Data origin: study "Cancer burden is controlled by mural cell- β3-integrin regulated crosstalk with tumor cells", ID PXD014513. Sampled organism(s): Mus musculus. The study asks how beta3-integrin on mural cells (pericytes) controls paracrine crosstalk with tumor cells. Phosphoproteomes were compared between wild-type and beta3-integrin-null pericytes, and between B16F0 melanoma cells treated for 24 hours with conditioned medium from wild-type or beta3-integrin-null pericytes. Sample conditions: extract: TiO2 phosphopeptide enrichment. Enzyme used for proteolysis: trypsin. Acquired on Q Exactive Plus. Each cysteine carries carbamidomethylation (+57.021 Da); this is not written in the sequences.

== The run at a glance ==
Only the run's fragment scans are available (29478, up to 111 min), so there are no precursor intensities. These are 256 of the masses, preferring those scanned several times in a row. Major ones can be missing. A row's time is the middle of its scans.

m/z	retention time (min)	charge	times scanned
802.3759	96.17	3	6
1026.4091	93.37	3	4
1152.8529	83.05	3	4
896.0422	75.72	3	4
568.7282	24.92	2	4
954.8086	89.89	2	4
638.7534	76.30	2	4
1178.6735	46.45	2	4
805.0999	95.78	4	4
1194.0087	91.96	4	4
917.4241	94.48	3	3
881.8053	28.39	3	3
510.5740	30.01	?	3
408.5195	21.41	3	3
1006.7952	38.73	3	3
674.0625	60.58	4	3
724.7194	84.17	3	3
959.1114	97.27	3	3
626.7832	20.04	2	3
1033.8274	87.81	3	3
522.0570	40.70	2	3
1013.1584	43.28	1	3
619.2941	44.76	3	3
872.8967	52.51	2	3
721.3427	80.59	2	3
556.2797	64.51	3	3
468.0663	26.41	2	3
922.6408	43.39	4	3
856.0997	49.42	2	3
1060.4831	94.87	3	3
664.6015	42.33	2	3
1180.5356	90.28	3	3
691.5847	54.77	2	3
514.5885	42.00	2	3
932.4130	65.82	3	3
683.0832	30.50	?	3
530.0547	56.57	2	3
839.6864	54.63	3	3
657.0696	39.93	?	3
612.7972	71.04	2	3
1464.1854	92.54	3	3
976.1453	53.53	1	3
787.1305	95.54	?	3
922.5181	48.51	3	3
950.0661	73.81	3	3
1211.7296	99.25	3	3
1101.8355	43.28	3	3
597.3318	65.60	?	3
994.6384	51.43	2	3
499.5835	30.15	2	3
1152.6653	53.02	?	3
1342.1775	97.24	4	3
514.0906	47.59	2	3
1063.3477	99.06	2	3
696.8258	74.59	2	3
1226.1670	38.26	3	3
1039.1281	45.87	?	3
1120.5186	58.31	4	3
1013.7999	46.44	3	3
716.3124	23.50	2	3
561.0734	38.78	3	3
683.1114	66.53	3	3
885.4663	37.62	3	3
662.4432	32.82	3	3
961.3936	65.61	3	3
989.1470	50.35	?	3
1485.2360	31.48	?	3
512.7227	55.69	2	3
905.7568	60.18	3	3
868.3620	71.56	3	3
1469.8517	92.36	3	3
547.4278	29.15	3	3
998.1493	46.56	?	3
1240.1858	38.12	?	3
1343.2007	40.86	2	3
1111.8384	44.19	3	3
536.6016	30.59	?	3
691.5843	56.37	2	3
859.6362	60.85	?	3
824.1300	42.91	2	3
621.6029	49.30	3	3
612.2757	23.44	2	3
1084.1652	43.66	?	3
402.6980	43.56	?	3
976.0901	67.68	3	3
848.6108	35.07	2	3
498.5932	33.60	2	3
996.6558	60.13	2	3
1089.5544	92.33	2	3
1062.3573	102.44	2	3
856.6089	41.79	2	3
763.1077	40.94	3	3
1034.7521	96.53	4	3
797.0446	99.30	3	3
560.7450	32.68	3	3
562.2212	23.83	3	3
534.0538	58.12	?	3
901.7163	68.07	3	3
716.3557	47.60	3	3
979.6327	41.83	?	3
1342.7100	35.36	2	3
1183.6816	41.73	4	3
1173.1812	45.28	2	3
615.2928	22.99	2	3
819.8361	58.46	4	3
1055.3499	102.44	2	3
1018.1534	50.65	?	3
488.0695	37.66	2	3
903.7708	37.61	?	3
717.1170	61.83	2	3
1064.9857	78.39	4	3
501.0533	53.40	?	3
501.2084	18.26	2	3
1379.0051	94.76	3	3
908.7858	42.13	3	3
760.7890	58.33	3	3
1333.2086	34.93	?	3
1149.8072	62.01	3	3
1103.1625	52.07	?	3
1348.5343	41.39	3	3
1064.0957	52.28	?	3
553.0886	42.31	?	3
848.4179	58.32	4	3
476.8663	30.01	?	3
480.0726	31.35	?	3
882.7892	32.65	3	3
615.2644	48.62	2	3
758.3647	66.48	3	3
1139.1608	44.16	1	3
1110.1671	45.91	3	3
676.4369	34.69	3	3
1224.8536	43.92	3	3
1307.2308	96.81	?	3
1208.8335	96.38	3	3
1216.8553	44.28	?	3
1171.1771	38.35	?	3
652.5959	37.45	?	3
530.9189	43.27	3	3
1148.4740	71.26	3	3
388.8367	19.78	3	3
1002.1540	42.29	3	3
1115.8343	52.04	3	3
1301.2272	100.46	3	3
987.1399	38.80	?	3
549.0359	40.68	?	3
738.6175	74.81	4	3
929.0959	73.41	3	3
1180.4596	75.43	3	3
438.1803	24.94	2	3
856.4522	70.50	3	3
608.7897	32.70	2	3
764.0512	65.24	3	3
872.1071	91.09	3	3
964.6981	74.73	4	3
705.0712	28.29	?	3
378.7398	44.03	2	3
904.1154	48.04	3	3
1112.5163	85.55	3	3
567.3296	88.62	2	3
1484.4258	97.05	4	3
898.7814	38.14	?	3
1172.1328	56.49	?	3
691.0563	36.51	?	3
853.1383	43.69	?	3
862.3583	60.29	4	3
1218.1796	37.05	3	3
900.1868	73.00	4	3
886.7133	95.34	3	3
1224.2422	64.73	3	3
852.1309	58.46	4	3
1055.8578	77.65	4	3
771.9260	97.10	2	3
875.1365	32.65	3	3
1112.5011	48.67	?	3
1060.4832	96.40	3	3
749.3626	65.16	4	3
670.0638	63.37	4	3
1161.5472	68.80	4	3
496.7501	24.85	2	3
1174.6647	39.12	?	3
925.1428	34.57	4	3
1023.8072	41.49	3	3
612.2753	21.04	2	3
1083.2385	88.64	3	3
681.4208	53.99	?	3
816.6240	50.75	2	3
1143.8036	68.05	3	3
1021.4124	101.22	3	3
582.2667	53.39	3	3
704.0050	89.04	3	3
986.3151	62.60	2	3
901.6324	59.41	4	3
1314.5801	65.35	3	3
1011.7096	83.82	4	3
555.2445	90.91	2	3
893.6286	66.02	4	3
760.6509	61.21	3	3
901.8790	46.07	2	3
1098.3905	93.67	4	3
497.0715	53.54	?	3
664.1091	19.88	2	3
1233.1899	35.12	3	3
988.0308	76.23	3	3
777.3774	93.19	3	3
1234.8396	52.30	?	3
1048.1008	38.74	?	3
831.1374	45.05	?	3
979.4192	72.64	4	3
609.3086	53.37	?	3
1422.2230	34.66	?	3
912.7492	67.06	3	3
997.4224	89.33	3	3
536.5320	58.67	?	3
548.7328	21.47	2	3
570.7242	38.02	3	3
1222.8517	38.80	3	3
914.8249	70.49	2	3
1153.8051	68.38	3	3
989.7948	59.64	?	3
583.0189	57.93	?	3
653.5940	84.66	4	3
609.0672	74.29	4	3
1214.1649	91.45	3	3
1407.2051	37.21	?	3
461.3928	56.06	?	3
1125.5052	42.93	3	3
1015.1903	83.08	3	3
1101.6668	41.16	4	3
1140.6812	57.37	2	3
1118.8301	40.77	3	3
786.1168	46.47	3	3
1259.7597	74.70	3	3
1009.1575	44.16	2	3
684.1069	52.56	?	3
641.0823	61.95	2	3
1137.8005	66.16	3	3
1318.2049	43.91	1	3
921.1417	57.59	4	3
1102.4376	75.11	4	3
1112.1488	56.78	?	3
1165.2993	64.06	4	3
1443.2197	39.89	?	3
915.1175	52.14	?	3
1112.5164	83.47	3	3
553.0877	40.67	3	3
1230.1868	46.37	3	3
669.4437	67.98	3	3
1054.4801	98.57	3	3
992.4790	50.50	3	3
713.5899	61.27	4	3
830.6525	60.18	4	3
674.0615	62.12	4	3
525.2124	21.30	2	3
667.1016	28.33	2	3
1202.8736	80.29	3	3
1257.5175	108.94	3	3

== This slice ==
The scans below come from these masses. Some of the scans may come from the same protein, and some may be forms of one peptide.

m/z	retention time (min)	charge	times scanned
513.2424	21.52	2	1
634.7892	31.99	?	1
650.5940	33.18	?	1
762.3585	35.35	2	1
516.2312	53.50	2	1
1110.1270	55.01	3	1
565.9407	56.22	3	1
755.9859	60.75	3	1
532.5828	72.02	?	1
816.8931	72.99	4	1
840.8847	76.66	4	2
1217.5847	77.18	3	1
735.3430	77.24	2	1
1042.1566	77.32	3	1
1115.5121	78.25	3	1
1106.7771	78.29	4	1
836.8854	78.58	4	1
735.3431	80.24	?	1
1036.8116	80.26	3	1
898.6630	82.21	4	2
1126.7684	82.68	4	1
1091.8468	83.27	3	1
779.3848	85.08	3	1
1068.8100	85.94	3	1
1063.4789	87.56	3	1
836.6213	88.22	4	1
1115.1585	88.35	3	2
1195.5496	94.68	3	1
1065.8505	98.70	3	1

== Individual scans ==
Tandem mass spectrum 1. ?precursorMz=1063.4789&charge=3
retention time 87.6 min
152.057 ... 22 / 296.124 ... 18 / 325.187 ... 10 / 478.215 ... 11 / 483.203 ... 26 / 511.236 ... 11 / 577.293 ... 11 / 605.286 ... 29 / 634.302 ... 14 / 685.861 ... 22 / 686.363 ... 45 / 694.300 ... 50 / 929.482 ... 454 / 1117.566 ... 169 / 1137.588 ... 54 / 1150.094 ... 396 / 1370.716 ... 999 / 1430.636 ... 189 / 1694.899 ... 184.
Peak labels: y4 at 478.215; y9 at 929.482; y11 +TS at 1117.566; y14 +PGV at 1370.716; y14^2+ at 685.861; y17 +PNI at 1694.899; y22^2+ at 1150.094; y6-H2O at 686.363; b5-H3PO4 at 483.203; internal LPN at 325.187; internal PPCHL at 605.286
Assignment: NS[+79.9663]PMAQT[+79.9663]PPCHLPNIPGVTSPGALIEDSK
Reliability: good

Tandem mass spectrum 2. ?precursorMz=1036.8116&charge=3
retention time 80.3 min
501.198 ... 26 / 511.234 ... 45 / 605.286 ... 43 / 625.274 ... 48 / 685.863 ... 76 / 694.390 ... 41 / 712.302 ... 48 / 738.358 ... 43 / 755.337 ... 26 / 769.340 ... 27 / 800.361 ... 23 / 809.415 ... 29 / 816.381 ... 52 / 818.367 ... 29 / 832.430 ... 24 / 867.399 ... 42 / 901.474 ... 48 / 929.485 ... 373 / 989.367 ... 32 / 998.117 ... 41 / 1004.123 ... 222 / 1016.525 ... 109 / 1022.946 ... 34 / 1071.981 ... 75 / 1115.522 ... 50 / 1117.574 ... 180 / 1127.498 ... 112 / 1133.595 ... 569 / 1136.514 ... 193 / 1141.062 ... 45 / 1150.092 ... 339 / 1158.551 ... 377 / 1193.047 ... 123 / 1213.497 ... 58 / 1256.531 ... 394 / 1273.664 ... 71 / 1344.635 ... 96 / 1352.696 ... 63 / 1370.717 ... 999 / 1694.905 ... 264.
Compared with scan 1, this peptide measures about 80.00 Da lighter. Shared peaks include that scan's y11, y14, y14^2+, y17 and y22^2+.
Peak labels: y10 at 1016.525; y11 +T at 1117.574; y13 +GV at 1273.664; y14 +P at 1370.717; y14^2+ at 685.863; y17 +PNI at 1694.905; y22^2+ at 1150.092; y14-H2O at 1352.696; b7-H3PO4 at 712.302; internal PPCHL at 605.286
Assignment: NSPMAQT[+79.9663]PPCHLPNIPGVTSPGALIEDSK
Reliability: tentative
Other candidates: NS[+79.9663]PMAQTPPCHLPNIPGVTSPGALIEDSK (speculative)

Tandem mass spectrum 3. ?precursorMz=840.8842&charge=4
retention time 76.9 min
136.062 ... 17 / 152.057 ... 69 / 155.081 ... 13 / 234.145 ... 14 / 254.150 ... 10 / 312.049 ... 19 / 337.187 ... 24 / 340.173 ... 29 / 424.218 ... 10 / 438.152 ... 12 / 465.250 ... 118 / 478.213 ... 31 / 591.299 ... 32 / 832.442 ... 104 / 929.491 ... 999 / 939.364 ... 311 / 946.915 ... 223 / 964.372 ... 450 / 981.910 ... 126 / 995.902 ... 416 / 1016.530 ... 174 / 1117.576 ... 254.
Compared with scan 1, the neutral mass is about 172.09 Da heavier. Shared peaks include scan 1's y4, y9 and y11.
Peak labels: y2 +SK at 234.145; y4 +ED at 478.213; y5 +I at 591.299; y8 +GAL at 832.442; y9 +P at 929.491; y9^2+ at 465.250; y10 +S at 1016.530; y11 +T at 1117.576; b3 +RNS[+79.9663] at 438.152; b15^2+ at 939.364; b16^2+ +I at 995.902; b3-H3PO4 at 340.173; b8-H3PO4 at 964.372; b16-H3PO4^2+ at 946.915; internal PG at 155.081; internal PGV at 254.150
Assignment: RNS[+79.9663]PM[+15.9949]AQT[+79.9663]PPCHLPNIPGVTSPGALIEDSK
Reliability: good

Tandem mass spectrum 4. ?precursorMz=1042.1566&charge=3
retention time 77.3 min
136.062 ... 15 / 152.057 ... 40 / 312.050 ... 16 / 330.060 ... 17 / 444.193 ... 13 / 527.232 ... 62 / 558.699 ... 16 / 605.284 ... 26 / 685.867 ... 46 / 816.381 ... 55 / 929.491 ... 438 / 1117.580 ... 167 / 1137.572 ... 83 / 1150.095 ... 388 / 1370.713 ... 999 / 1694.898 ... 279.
Peak labels: y9 at 929.491; y11 +TS at 1117.580; y14 +PGV at 1370.713; y14^2+ at 685.867; y17 +PNI at 1694.898; y22^2+ at 1150.095; internal PM[+15.9949]AQ at 444.193; internal PPCHL at 605.284
Assignment: NS[+79.9663]PM[+15.9949]AQTPPCHLPNIPGVTSPGALIEDSK
Reliability: tentative
Other candidates: NSPM[+15.9949]AQT[+79.9663]PPCHLPNIPGVTSPGALIEDSK (speculative)

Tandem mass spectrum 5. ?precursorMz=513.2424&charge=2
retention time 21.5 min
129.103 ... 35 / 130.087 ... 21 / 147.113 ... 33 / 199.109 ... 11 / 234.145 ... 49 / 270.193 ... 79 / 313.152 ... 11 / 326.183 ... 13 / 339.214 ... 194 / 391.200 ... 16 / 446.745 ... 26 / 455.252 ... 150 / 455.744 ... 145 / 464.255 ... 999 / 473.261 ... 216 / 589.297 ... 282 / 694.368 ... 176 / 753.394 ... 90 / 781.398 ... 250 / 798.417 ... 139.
Peak labels: y1 +K at 147.113; y2 +S at 234.145; y6 at 589.297; b2 +RL at 270.193; y1-H2O at 129.103; y1-NH3 at 130.087; b3-H3PO4 at 339.214; b7-H3PO4 at 694.368; b8-H3PO4 at 781.398; b8-H3PO4^2+ at 391.200; precursor-H3PO4^2+ at 464.255
Assignment: RLS[+79.9663]PSGNSK
Reliability: firm

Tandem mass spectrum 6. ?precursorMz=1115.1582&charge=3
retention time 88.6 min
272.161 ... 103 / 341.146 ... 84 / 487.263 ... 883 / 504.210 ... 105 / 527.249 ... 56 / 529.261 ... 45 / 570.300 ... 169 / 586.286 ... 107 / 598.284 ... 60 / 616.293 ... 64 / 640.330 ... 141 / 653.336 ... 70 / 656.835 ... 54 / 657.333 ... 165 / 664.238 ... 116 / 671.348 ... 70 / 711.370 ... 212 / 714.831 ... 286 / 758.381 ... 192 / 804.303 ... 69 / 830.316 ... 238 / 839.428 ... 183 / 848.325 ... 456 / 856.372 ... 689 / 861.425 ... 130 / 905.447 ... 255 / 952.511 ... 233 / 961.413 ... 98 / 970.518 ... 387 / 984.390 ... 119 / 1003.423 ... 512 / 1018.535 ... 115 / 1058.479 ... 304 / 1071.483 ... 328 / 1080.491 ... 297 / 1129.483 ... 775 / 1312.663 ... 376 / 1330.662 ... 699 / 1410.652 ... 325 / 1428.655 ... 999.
Peak labels: y5 at 487.263; y9 at 1003.423; y14 at 1428.655; y14^2+ at 714.831; b3 +TVA at 272.161; b10 at 970.518; y6-H3PO4 at 570.300; y7-H3PO4 at 671.348; y8-H3PO4 at 758.381; y9-H3PO4 at 905.447; y10-H3PO4 at 1018.535; y14-H3PO4 at 1330.662; y14-H2O at 1410.652; b7-H2O at 640.330; b8-H2O at 711.370; b9-H2O at 839.428; b10-H2O at 952.511; internal PQD at 341.146; internal PQDY at 504.210; internal PQDYC at 664.238
Assignment: TVAISDAAQLPQDYCTT[+79.9663]PGGTLFSTT[+79.9663]PGGTR
Reliability: speculative
Other candidates: TVAISDAAQLPQDY[+79.9663]CTTPGGTLFSTT[+79.9663]PGGTR (speculative); TVAIS[+79.9663]DAAQLPQDYCTTPGGTLFSTT[+79.9663]PGGTR (speculative); TVAISDAAQLPQDYCT[+79.9663]TPGGTLFSTT[+79.9663]PGGTR (speculative)

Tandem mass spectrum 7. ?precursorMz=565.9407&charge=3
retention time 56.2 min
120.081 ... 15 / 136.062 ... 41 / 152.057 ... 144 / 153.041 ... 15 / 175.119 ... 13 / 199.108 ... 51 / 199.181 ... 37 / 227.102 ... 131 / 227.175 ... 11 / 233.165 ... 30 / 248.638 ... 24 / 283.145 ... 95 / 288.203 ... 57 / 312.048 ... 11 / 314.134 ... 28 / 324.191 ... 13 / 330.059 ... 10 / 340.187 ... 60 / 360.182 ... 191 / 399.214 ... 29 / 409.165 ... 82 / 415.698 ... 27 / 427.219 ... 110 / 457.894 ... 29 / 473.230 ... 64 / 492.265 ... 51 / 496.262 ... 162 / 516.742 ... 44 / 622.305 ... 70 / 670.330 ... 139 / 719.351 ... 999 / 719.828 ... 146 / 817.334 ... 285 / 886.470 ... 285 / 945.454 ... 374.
Peak labels: y1 +R at 175.119; y3 +HS at 399.214; y4 +P at 496.262; y4^2+ at 248.638; y7 +PGS[+79.9663] at 817.334; b2 +LL at 227.175; y5-H3PO4^2+ at 283.145; y6-H3PO4 at 622.305; y7-H3PO4 at 719.351; y7-H3PO4^2+ at 360.182; y9-H3PO4 at 945.454; y9-H3PO4^2+ at 473.230; y10-H3PO4^2+ at 516.742; a2 at 199.181; internal PE-CO at 199.108; internal PE at 227.102; internal SPE at 314.134; internal LPE at 340.187; internal PELS at 427.219
Assignment: LLPELSPEPGS[+79.9663]PHSR
Reliability: firm

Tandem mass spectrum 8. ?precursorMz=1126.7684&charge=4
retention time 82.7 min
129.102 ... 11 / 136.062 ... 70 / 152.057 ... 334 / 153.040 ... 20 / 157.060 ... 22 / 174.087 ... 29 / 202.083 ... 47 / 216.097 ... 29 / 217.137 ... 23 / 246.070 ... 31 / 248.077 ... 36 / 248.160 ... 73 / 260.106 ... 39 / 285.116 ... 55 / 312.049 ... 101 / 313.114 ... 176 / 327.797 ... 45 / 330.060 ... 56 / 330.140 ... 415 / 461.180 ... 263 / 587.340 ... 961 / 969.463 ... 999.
Peak labels: y2 +TK at 248.160; y5 +PEI at 587.340; y18^2+ at 969.463; b2 +NS at 202.083; b3 +Q at 330.140; b4 +M at 461.180; y1-H2O at 129.102; b3-NH3 at 313.114; a2 at 174.087; internal SQ at 216.097; internal QM at 260.106
Assignment: NSQMLDEDDILSEMQKS[+79.9663]PVVNLPDKTTGASQLQGS[+79.9663]PEITK
Reliability: speculative
Other candidates: NSQMLDEDDILS[+79.9663]EMQKSPVVNLPDKTTGASQLQGS[+79.9663]PEITK (speculative); NSQMLDEDDILSEMQKS[+79.9663]PVVNLPDKTTGAS[+79.9663]QLQGSPEITK (speculative)

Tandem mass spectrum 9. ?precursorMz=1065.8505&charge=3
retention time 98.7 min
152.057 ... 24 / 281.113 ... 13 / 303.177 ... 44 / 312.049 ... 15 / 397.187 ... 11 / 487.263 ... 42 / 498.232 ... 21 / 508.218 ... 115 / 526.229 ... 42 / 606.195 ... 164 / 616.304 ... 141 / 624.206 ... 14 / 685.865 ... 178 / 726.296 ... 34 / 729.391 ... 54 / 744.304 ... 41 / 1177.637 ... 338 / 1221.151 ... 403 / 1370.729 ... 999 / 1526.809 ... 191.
Peak labels: y2 +QR at 303.177; y5 +PTD at 616.304; y6 +L at 729.391; y12 at 1370.729; y12^2+ at 685.865; y14 +GV at 1526.809; y22^2+ at 1177.637; y23^2+ +S at 1221.151; b5 at 624.206; b5-H3PO4 at 526.229; b5-H2O at 606.195; b7-H3PO4 at 744.304
Assignment: [-17.0265]-QFS[+79.9663]PTMSPTLSSITQGVPLDTSKLPTDQR
Reliability: good

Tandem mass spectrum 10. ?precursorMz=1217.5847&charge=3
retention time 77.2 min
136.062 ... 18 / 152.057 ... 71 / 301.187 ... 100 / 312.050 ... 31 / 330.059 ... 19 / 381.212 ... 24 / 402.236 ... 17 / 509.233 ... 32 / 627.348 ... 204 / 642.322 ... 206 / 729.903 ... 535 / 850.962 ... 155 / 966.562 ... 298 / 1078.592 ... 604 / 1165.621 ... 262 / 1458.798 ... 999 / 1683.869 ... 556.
Peak labels: y3 +PGK at 301.187; y4 +T at 402.236; y7 +PGA at 627.348; y12 at 1078.592; y13 +S at 1165.621; y16 +PPV at 1458.798; y16^2+ at 729.903; internal SPPV at 381.212
Assignment: AMVADNSVGDIES[+79.9663]PVTPSTPGSPPVSPGPLSPGATPGK
Reliability: speculative
Other candidates: AMVADNSVGDIESPVTPST[+79.9663]PGSPPVSPGPLSPGATPGK (speculative); AMVADNSVGDIESPVT[+79.9663]PSTPGSPPVSPGPLSPGATPGK (speculative); AMVADNSVGDIESPVTPS[+79.9663]TPGSPPVSPGPLSPGATPGK (speculative)

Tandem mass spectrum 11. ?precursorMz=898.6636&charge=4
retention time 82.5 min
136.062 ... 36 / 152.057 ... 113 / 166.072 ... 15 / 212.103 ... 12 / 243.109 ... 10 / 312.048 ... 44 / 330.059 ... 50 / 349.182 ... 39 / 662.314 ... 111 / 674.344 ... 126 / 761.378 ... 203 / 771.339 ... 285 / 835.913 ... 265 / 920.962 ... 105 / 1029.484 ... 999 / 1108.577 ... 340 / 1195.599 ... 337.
Peak labels: y3 +SSR at 349.182; y6 +PLD at 674.344; y7 +S at 761.378; y10 +PLH at 1108.577; y11 +S at 1195.599; y15^2+ at 835.913; y17^2+ +GL at 920.962; y19^2+ +GC at 1029.484; b8-H3PO4 at 771.339; b13-H3PO4^2+ at 662.314; internal PN at 212.103; internal NQ at 243.109
Assignment: SSHYGGS[+79.9663]LPNVNQIGCGLAEFQSPLHSPLDSSR
Reliability: speculative
Other candidates: SS[+79.9663]HYGGSLPNVNQIGCGLAEFQSPLHSPLDSSR (speculative); S[+79.9663]SHYGGSLPNVNQIGCGLAEFQSPLHSPLDSSR (speculative)

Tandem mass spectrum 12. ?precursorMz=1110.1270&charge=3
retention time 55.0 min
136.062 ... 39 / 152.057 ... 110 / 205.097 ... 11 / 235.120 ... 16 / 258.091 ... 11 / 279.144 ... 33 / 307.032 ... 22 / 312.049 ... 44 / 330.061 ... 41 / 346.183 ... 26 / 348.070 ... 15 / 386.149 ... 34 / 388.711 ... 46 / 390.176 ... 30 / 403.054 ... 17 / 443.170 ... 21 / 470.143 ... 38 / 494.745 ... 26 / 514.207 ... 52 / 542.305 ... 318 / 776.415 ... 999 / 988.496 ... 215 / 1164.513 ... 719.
Peak labels: y4 at 346.183; y6 +PV at 542.305; y8 +PH at 776.415; y8^2+ at 388.711; y10 +PD at 988.496; b2 +FG at 205.097; b4 +GQ at 390.176; y24-H3PO4^2+ at 1164.513; internal PH at 235.120; internal PC at 258.091; internal QPC at 386.149; internal GQPC at 443.170; internal QPCQ at 514.207
Assignment: FGGQPCQGAPGSAPCGQAGDSWS[+79.9663]PDPHPVGGGR
Reliability: tentative
Other candidates: FGGQPCQGAPGSAPCGQAGDS[+79.9663]WSPDPHPVGGGR (speculative); FGGQPCQGAPGS[+79.9663]APCGQAGDSWSPDPHPVGGGR (speculative)

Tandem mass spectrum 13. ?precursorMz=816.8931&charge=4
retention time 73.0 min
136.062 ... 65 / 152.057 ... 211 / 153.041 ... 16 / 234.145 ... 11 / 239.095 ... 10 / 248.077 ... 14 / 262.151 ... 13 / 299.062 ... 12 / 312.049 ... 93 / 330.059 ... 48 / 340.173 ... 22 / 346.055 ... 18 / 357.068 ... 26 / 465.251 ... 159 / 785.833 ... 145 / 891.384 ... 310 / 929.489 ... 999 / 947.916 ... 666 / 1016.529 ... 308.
Peak labels: y2 +SK at 234.145; y9 at 929.489; y9^2+ at 465.251; y10 +S at 1016.529; b13^2+ at 785.833; b15^2+ +PN at 891.384; b16^2+ +I at 947.916; b3-H3PO4 at 340.173
Assignment: RNS[+79.9663]PMAQTPPCHLPNIPGVTSPGALIEDSK
Reliability: speculative
Other candidates: RNSPMAQT[+79.9663]PPCHLPNIPGVTSPGALIEDSK (speculative)

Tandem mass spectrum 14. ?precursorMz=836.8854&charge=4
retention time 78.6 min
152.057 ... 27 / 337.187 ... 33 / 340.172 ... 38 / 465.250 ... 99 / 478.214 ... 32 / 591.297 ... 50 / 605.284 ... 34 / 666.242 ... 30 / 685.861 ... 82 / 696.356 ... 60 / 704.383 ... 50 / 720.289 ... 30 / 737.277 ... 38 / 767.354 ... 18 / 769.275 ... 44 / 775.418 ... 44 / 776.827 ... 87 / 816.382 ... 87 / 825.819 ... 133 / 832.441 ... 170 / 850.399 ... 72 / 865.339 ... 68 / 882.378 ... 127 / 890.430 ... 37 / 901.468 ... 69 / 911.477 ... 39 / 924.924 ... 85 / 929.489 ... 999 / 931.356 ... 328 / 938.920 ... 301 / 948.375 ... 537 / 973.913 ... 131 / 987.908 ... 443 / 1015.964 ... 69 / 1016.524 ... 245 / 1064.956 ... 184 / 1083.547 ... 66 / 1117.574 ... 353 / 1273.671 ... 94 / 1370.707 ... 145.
Against scan 3, this peptide measures about 16.00 Da lighter. Recurring here: scan 3's y4, y5, y8, y9, y9^2+, y10 and y11. Moved by the same mass, divided by the ion's charge: that scan's b15^2+ to 931.356, b16^2+ to 987.908.
Peak labels: y4 at 478.214; y5 +I at 591.297; y6 +L at 704.383; y7 +A at 775.418; y8 +G at 832.441; y9 +P at 929.489; y9^2+ at 465.250; y10 +S at 1016.524; y11 +T at 1117.574; y13 +GV at 1273.671; y14 +P at 1370.707; y14^2+ at 685.861; b5 at 666.242; b6 +A at 737.277; b7 +Q at 865.339; b12^2+ at 769.275; b13^2+ +L at 825.819; b15^2+ +PN at 931.356; b16^2+ +I at 987.908; b18^2+ +PG at 1064.956; y9-H2O at 911.477; b3-H3PO4 at 340.172; b7-H3PO4 at 767.354; b8-H3PO4 at 948.375; b12-H3PO4^2+ at 720.289; b13-H3PO4^2+ at 776.827; b15-H3PO4^2+ at 882.378; b16-H3PO4^2+ at 938.920; b18-H3PO4^2+ at 1015.964; internal PPCHL at 605.284
Assignment: RNS[+79.9663]PMAQT[+79.9663]PPCHLPNIPGVTSPGALIEDSK
Reliability: firm

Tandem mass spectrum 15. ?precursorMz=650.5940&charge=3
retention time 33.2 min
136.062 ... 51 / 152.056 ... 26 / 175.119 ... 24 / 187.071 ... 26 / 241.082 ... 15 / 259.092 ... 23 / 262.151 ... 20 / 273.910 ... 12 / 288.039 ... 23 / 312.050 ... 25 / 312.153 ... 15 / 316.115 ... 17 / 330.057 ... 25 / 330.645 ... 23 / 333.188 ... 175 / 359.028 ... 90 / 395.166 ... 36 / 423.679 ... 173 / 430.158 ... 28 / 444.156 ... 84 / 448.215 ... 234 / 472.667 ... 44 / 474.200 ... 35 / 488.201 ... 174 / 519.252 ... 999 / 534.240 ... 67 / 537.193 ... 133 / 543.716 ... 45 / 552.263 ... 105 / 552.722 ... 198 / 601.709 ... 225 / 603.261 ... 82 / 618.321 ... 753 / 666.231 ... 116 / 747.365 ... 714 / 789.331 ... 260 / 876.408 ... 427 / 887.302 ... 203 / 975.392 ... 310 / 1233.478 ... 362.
Peak labels: y7^2+ at 488.201; y8^2+ +E at 552.722; b8 at 975.392; y8-H2O^2+ at 543.716; b10-NH3 at 1233.478; b13-H3PO4^2+ at 789.331
Assignment: AYMS[+79.9663]IVTEM[+15.9949]KES[+79.9663]EQK
Reliability: speculative
Other candidates: AY[+79.9663]MSIVTEM[+15.9949]KES[+79.9663]EQK (speculative)

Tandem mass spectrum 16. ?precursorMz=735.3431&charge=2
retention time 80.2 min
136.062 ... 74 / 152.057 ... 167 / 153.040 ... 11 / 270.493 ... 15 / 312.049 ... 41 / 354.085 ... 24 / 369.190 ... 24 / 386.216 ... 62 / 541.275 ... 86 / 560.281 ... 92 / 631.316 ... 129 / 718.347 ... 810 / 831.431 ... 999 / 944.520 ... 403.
Peak labels: y4 at 386.216; y6 +SS at 560.281; y7 +A at 631.316; y8 +S at 718.347; y9 +L at 831.431; y10 +L at 944.520; b2 +S[+79.9663]W at 354.085; y4-NH3 at 369.190; b5-H3PO4 at 541.275
Assignment: S[+79.9663]WTALLSASSPGGR
Reliability: good

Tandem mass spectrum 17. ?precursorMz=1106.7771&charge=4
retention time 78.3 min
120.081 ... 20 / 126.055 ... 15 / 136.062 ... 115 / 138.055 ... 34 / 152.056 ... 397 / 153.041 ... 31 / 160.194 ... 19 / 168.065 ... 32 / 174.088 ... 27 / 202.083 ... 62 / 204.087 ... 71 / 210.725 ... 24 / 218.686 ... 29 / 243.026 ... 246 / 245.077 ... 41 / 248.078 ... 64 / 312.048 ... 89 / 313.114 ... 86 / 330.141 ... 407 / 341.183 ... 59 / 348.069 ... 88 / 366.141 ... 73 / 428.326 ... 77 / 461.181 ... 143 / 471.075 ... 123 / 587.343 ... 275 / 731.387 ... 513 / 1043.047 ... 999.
Peak labels: y5 at 587.343; y7 +GS at 731.387; y20^2+ at 1043.047; b2 +NS at 202.083; b3 +Q at 330.141; b4 +M at 461.181; b3-NH3 at 313.114; a2 at 174.088; internal DE at 245.077; internal PDK at 341.183
Assignment: NSQMLDEDDILSEMQKS[+79.9663]PVVNLPDKTTGASQLQGSPEITK
Reliability: tentative
Other candidates: NSQMLDEDDILS[+79.9663]EMQKSPVVNLPDKTTGASQLQGSPEITK (speculative)

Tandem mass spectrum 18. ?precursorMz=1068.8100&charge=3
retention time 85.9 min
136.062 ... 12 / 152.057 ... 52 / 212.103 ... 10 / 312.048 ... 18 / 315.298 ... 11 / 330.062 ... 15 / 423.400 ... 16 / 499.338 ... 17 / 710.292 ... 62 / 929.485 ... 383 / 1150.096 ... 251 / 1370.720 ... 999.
Relative to scan 1, this peptide measures about 15.99 Da heavier. The peaks in common include that scan's y9, y14 and y22^2+.
Peak labels: y9 at 929.485; y14 at 1370.720; y22^2+ at 1150.096; internal PN at 212.103
Assignment: NS[+79.9663]PM[+15.9949]AQT[+79.9663]PPCHLPNIPGVTSPGALIEDSK
Reliability: tentative

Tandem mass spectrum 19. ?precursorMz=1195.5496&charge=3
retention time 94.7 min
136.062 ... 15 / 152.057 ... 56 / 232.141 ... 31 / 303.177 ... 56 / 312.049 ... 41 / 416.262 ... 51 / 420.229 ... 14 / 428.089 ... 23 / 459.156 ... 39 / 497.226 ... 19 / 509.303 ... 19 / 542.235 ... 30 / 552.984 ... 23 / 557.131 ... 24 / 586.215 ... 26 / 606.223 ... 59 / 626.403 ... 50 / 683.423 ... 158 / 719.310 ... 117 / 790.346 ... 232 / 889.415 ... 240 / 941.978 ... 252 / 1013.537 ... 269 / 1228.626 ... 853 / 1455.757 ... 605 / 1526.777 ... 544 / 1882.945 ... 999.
Peak labels: y2 +GR at 232.141; y3 +A at 303.177; y4 +L at 416.262; y6 +PL at 626.403; y7 +G at 683.423; y10 +SNE at 1013.537; y12 +SQ at 1228.626; y14 +NL at 1455.757; y18 at 1882.945; y18^2+ at 941.978; b3 +S[+79.9663]ME at 428.089; b4 +E at 557.131; b4-H3PO4 at 459.156; b5-H3PO4 at 606.223; b6-H3PO4 at 719.310; b7-H3PO4 at 790.346; b8-H3PO4 at 889.415
Assignment: S[+79.9663]MEEFLAVQGSSQDLPMQANLSQSNEGPLLAGR
Reliability: firm

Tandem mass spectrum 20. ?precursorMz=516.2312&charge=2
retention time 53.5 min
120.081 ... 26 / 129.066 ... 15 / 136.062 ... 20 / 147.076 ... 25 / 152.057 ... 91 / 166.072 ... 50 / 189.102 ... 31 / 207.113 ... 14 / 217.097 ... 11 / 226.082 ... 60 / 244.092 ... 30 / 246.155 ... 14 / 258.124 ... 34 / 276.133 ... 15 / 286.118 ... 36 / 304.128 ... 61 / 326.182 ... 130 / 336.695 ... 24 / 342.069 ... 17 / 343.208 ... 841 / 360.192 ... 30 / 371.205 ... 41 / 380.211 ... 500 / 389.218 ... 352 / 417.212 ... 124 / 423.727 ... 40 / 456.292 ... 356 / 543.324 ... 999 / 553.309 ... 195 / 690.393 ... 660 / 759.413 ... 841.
Peak labels: y2 +AR at 246.155; y3 +P at 343.208; y4 +L at 456.292; y5 +S at 543.324; y6 +F at 690.393; b3 +SSS[+79.9663] at 342.069; y3-NH3 at 326.182; y6-H2O^2+ at 336.695; y7-H3PO4 at 759.413; y7-H3PO4^2+ at 380.211; y8-H3PO4^2+ at 423.727; b3-H3PO4 at 244.092; a2 at 147.076; imm F at 120.081
Assignment: SSS[+79.9663]FSLPAR
Reliability: firm

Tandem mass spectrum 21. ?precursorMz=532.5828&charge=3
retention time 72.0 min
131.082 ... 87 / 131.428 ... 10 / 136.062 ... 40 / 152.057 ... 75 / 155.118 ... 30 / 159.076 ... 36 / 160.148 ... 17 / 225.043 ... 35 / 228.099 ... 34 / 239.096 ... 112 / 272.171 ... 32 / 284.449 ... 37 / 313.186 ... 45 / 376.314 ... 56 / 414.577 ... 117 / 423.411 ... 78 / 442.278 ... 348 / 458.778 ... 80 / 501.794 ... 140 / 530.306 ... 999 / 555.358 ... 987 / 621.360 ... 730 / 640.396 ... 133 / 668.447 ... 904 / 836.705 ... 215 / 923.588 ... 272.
Peak labels: y2 +PR at 272.171; y4 +GL at 442.278; y5 +L at 555.358; y6 +L at 668.447; b2 +SA at 159.076; y8-NH3^2+ at 458.778; y9-H3PO4^2+ at 501.794; y10-H3PO4^2+ at 530.306; b3-H3PO4 at 228.099; a2 at 131.082
Assignment: SAS[+79.9663]LGS[+79.9663]QHLLGLPR
Reliability: good
Other candidates: S[+79.9663]ASLGS[+79.9663]QHLLGLPR (speculative)

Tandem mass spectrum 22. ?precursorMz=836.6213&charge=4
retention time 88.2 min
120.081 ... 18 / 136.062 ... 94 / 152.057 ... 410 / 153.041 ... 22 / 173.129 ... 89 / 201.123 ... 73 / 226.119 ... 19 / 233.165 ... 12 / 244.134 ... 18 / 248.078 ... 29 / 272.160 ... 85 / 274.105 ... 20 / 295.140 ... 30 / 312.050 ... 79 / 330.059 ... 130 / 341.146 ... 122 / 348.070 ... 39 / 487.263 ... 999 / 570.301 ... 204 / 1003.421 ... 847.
Peak labels: y5 at 487.263; y5^2+ at 244.134; y9 at 1003.421; b2 +TV at 201.123; b3 +A at 272.160; y6-H3PO4 at 570.301; a2 at 173.129; internal PQ at 226.119; internal PQD at 341.146; imm F at 120.081
Assignment: TVAIS[+79.9663]DAAQLPQDYCTTPGGTLFSTT[+79.9663]PGGTR
Reliability: speculative
Other candidates: TVAISDAAQLPQDYCTT[+79.9663]PGGTLFSTT[+79.9663]PGGTR (speculative)

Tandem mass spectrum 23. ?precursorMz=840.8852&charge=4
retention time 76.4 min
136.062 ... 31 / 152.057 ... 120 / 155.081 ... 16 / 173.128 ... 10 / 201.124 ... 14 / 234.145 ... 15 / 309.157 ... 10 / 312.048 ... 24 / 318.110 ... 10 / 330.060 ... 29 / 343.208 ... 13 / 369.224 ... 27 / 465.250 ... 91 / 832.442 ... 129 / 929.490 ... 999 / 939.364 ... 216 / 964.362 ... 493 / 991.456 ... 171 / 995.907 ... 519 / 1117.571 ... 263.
The same precursor as scan 3. Shared peaks include that scan's b15^2+, b16^2+, y2, y8, y9, y9^2+ and y11.
Peak labels: y2 +SK at 234.145; y8 at 832.442; y9 +P at 929.490; y9^2+ at 465.250; y11 +TS at 1117.571; b15^2+ at 939.364; b16^2+ +I at 995.907; b8-H3PO4 at 964.362; internal PG at 155.081; internal VT-CO at 173.128; internal VT at 201.124
Assignment: RNS[+79.9663]PM[+15.9949]AQT[+79.9663]PPCHLPNIPGVTSPGALIEDSK
Reliability: tentative

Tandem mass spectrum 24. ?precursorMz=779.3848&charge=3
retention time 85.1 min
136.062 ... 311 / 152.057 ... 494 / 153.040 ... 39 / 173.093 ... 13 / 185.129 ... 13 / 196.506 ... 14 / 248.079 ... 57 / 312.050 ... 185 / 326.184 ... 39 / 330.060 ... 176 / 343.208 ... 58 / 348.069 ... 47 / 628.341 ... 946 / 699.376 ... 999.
Peak labels: y3 +PAR at 343.208; y7 at 699.376; b2 +TA at 173.093; b7 at 628.341; y3-NH3 at 326.184; internal AL at 185.129
Assignment: TALPTSGSS[+79.9663]TGELELLAGEVPAR
Reliability: speculative
Other candidates: TALPTSGS[+79.9663]STGELELLAGEVPAR (speculative); TALPTS[+79.9663]GSSTGELELLAGEVPAR (speculative); TALPT[+79.9663]SGSSTGELELLAGEVPAR (speculative)

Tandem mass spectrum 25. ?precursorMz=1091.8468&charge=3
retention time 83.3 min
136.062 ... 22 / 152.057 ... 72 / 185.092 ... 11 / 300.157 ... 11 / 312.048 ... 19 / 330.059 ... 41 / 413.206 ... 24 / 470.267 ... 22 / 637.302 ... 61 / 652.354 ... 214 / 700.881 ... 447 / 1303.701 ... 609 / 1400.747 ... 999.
Peak labels: y13 at 1303.701; y13^2+ at 652.354; y14 +P at 1400.747; y14^2+ at 700.881; b2 +SP at 185.092; internal TPT at 300.157
Assignment: SPGAFDMSGVGGSLAES[+79.9663]VGSPPPAATPTPTPPTR
Reliability: speculative
Other candidates: SPGAFDMS[+79.9663]GVGGSLAESVGSPPPAATPTPTPPTR (speculative); SPGAFDMSGVGGS[+79.9663]LAESVGSPPPAATPTPTPPTR (speculative); S[+79.9663]PGAFDMSGVGGSLAESVGSPPPAATPTPTPPTR (speculative)

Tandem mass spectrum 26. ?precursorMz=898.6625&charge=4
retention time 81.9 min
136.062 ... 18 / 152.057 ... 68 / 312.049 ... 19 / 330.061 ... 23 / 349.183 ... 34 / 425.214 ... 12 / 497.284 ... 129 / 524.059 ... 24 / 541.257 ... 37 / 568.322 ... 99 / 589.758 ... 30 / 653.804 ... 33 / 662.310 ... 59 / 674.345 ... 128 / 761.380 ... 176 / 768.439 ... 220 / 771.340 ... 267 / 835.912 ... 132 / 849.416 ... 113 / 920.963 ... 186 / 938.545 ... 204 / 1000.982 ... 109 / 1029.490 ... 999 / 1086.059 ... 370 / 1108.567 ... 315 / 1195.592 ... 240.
Peak labels: y3 +SSR at 349.183; y6 +PLD at 674.345; y7 +S at 761.380; y10 +PLH at 1108.567; y15^2+ at 835.912; y17^2+ +GL at 920.963; y18^2+ +C at 1000.982; y19^2+ +G at 1029.490; b8-H3PO4 at 771.340; b11-H3PO4^2+ at 541.257; b13-H3PO4^2+ at 662.310; internal PNVN at 425.214
Assignment: SSHYGGS[+79.9663]LPNVNQIGCGLAEFQSPLHSPLDSSR
Reliability: speculative
Other candidates: SS[+79.9663]HYGGSLPNVNQIGCGLAEFQSPLHSPLDSSR (speculative); S[+79.9663]SHYGGSLPNVNQIGCGLAEFQSPLHSPLDSSR (speculative)

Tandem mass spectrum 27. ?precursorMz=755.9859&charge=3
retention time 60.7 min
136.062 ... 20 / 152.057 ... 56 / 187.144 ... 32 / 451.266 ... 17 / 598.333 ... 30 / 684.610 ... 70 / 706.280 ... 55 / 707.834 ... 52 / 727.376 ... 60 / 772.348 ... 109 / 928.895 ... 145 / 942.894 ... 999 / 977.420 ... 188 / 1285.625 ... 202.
Peak labels: y3 +YLR at 451.266; y4 +F at 598.333; y5 +E at 727.376; y11^2+ at 707.834; y12^2+ +E at 772.348; y16^3+ at 684.610; y15-H3PO4^2+ at 928.895; y16-H3PO4^2+ at 977.420; a2 at 187.144
Assignment: TLPS[+79.9663]EDEEGEEDKEFYLR
Reliability: good

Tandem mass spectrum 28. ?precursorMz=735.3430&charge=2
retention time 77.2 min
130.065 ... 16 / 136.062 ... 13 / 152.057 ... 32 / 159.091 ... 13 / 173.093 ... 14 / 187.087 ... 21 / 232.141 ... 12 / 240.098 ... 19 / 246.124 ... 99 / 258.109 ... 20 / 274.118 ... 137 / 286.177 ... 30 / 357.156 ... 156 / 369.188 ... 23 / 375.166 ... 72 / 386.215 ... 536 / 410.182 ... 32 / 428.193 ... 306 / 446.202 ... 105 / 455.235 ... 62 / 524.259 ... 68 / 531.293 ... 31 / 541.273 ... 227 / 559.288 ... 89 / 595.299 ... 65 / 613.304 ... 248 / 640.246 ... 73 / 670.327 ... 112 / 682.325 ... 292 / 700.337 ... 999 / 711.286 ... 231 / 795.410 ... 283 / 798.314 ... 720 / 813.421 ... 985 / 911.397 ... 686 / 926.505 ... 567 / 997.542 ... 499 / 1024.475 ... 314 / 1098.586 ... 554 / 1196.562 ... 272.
Peak labels: y2 +GR at 232.141; y4 +PG at 386.215; y6 +SS[+79.9663] at 640.246; y7 +A at 711.286; y8 +S at 798.314; y9 +L at 911.397; y10 +L at 1024.475; y12 +TA at 1196.562; b2 +SW at 274.118; b3 +T at 375.166; b4 +A at 446.202; b5 +L at 559.288; y4-NH3 at 369.188; y5-H3PO4 at 455.235; y7-H3PO4 at 613.304; y8-H3PO4 at 700.337; y9-H3PO4 at 813.421; y10-H3PO4 at 926.505; y11-H3PO4 at 997.542; y12-H3PO4 at 1098.586; b3-H2O at 357.156; b4-H2O at 428.193; b5-H2O at 541.273; a2 at 246.124; a5 at 531.293; internal TA at 173.093; internal TAL at 286.177; imm W at 159.091
Assignment: SWTALLSASS[+79.9663]PGGR
Reliability: firm

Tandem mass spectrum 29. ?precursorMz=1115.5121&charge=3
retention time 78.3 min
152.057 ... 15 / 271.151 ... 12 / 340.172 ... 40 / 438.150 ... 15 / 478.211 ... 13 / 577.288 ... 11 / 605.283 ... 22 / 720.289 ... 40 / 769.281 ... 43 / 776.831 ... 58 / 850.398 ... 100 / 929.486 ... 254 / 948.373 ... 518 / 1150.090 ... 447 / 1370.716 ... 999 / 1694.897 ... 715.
Same neutral mass as scan 14, at another charge and at about the same time. The peaks in common include scan 14's b12^2+, y4, y9 and y14.
Peak labels: y4 at 478.211; y9 at 929.486; y14 at 1370.716; y17 +PNI at 1694.897; y22^2+ at 1150.090; b2 +RN at 271.151; b3 +S[+79.9663] at 438.150; b12^2+ at 769.281; b3-H3PO4 at 340.172; b8-H3PO4 at 948.373; b12-H3PO4^2+ at 720.289; b13-H3PO4^2+ at 776.831; internal PPCHL at 605.283
Assignment: RNS[+79.9663]PMAQT[+79.9663]PPCHLPNIPGVTSPGALIEDSK
Reliability: good

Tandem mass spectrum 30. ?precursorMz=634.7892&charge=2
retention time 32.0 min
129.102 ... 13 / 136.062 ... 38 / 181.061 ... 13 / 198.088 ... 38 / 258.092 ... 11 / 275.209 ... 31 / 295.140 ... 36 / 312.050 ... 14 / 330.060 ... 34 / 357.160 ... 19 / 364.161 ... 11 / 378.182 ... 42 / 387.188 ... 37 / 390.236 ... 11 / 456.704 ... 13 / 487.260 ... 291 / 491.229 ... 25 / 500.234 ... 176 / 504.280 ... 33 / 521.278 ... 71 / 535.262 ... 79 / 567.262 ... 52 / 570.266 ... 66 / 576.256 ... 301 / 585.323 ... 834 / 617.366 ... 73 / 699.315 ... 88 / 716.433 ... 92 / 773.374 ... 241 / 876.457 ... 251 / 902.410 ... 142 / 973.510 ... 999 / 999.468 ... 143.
Peak labels: y2 +KK at 275.209; y3 +D at 390.236; y4 +N at 504.280; y5 +L at 617.366; y6 +V at 716.433; y7 +C at 876.457; y8 +P at 973.510; y8^2+ at 487.260; y1-H2O at 129.102; b2-H3PO4 at 198.088; b3-H3PO4 at 295.140; internal PC at 258.092; internal PCV at 357.160; internal PCVLND at 699.315
Assignment: S[+79.9663]QPCVLNDKK
Reliability: firm

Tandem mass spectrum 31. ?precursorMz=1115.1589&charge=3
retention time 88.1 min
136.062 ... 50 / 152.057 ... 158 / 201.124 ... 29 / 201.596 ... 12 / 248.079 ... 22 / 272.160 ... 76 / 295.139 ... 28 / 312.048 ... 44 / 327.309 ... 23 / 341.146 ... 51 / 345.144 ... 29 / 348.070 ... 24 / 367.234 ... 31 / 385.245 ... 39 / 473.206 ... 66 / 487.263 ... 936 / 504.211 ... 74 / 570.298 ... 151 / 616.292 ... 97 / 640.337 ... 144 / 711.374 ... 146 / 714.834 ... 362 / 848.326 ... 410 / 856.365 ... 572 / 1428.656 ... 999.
Peak labels: y5 at 487.263; y8 +STT[+79.9663] at 856.365; y14 at 1428.656; y14^2+ at 714.834; b2 +TV at 201.124; b3 +A at 272.160; b4 +I at 385.245; y6-H3PO4 at 570.298; b4-H2O at 367.234; b7-H3PO4 at 640.337; b8-H3PO4 at 711.374; internal PQD at 341.146; internal PQDY at 504.211
Assignment: TVAIS[+79.9663]DAAQLPQDYCTTPGGTLFSTT[+79.9663]PGGTR
Reliability: good

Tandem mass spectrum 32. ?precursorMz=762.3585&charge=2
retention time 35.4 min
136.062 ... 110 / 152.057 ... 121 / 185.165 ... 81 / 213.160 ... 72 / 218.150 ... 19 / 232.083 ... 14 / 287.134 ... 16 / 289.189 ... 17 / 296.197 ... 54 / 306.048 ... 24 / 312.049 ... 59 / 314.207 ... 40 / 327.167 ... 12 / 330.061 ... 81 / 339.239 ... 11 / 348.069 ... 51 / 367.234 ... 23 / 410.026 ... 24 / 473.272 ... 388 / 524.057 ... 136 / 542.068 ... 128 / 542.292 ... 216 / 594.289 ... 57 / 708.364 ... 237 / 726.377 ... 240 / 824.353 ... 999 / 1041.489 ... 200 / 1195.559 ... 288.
Peak labels: y2 +AK at 218.150; y3 +A at 289.189; y5 +PS at 473.272; y8 +PSS[+79.9663] at 824.353; b2 +VL at 213.160; b3 +T at 314.207; y6-H3PO4 at 542.292; y8-H3PO4 at 726.377; y11-H3PO4 at 1041.489; b3-H2O at 296.197; b4-H2O at 367.234; a2 at 185.165; internal TAN at 287.134; internal PSAA at 327.167
Assignment: VLTANSNPSS[+79.9663]PSAAK
Reliability: good

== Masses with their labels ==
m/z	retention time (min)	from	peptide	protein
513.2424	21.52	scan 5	RLS[+79.9663]PSGNSK	Aplf
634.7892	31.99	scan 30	S[+79.9663]QPCVLNDKK	Fam53b
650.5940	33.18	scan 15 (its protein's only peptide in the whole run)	AYMS[+79.9663]IVTEM[+15.9949]KES[+79.9663]EQK (only a guess)	Znfx1, if the peptide is right (rests on one peptide)
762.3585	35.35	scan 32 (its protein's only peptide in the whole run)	VLTANSNPSS[+79.9663]PSAAK	Mrgbp (rests on one peptide)
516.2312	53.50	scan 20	SSS[+79.9663]FSLPAR	Fam53b
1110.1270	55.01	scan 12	FGGQPCQGAPGSAPCGQAGDSWS[+79.9663]PDPHPVGGGR (only a guess)	Fam53b, if the peptide is right
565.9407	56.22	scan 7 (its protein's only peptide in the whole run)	LLPELSPEPGS[+79.9663]PHSR	Tmc8 (rests on one peptide)
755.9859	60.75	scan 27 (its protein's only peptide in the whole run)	TLPS[+79.9663]EDEEGEEDKEFYLR	Syne1 (rests on one peptide)
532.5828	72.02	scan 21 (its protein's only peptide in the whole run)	SAS[+79.9663]LGS[+79.9663]QHLLGLPR (site uncertain)	Unc5b (rests on one peptide)
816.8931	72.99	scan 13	RNS[+79.9663]PMAQTPPCHLPNIPGVTSPGALIEDSK (only a guess)	Eif4ebp2, if the peptide is right
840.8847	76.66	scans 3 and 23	RNS[+79.9663]PM[+15.9949]AQT[+79.9663]PPCHLPNIPGVTSPGALIEDSK	Eif4ebp2
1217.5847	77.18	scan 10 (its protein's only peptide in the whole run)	AMVADNSVGDIES[+79.9663]PVTPSTPGSPPVSPGPLSPGATPGK (only a guess)	Rell1, if the peptide is right (rests on one peptide)
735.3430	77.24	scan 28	SWTALLSASS[+79.9663]PGGR	Fam53b
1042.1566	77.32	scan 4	NS[+79.9663]PM[+15.9949]AQTPPCHLPNIPGVTSPGALIEDSK (only a guess)	Eif4ebp2, if the peptide is right
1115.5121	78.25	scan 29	RNS[+79.9663]PMAQT[+79.9663]PPCHLPNIPGVTSPGALIEDSK	Eif4ebp2
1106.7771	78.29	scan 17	NSQMLDEDDILSEMQKS[+79.9663]PVVNLPDKTTGASQLQGSPEITK (only a guess)	Aplf, if the peptide is right
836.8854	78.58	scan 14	RNS[+79.9663]PMAQT[+79.9663]PPCHLPNIPGVTSPGALIEDSK	Eif4ebp2
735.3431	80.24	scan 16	S[+79.9663]WTALLSASSPGGR	Fam53b
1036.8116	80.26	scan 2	NSPMAQT[+79.9663]PPCHLPNIPGVTSPGALIEDSK (site uncertain)	Eif4ebp2
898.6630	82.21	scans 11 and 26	SSHYGGS[+79.9663]LPNVNQIGCGLAEFQSPLHSPLDSSR (site uncertain)	Crtc2
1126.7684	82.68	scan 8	NSQMLDEDDILSEMQKS[+79.9663]PVVNLPDKTTGASQLQGS[+79.9663]PEITK (only a guess)	Aplf, if the peptide is right
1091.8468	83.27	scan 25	SPGAFDMSGVGGSLAES[+79.9663]VGSPPPAATPTPTPPTR (only a guess)	Epn1, if the peptide is right
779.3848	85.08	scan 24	TALPTSGSS[+79.9663]TGELELLAGEVPAR (only a guess)	Epn1, if the peptide is right
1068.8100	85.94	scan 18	NS[+79.9663]PM[+15.9949]AQT[+79.9663]PPCHLPNIPGVTSPGALIEDSK (uncertain)	Eif4ebp2, if the peptide is right
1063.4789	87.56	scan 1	NS[+79.9663]PMAQT[+79.9663]PPCHLPNIPGVTSPGALIEDSK	Eif4ebp2
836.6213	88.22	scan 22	TVAIS[+79.9663]DAAQLPQDYCTTPGGTLFSTT[+79.9663]PGGTR (only a guess)	Eif4ebp2, if the peptide is right
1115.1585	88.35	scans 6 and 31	TVAIS[+79.9663]DAAQLPQDYCTTPGGTLFSTT[+79.9663]PGGTR	Eif4ebp2
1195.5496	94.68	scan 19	S[+79.9663]MEEFLAVQGSSQDLPMQANLSQSNEGPLLAGR	Aak1
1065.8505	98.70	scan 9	[-17.0265]-QFS[+79.9663]PTMSPTLSSITQGVPLDTSKLPTDQR	Crtc2

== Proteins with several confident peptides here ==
- Scans 1, 2, 3, 6, 14, 29 and 31: 3 peptides of Eukaryotic translation initiation factor 4E-binding protein 2 (Eif4ebp2, P70445). These scans cover residues 21-51 and 63-92 of its 120 residues. Scans 4, 13, 18, 22 and 23 may belong here too.
- Scans 9, 11 and 26: 2 peptides of CREB-regulated transcription coactivator 2 (Crtc2, Q3U182). These scans cover residues 64-96 and 455-483 of its 692 residues.
- Scans 16, 20, 28 and 30: 3 peptides of Protein FAM53B (Fam53b, Q8BGR5). These scans cover residues 166-174, 269-278 and 335-348 of its 422 residues. Scan 12 may belong here too.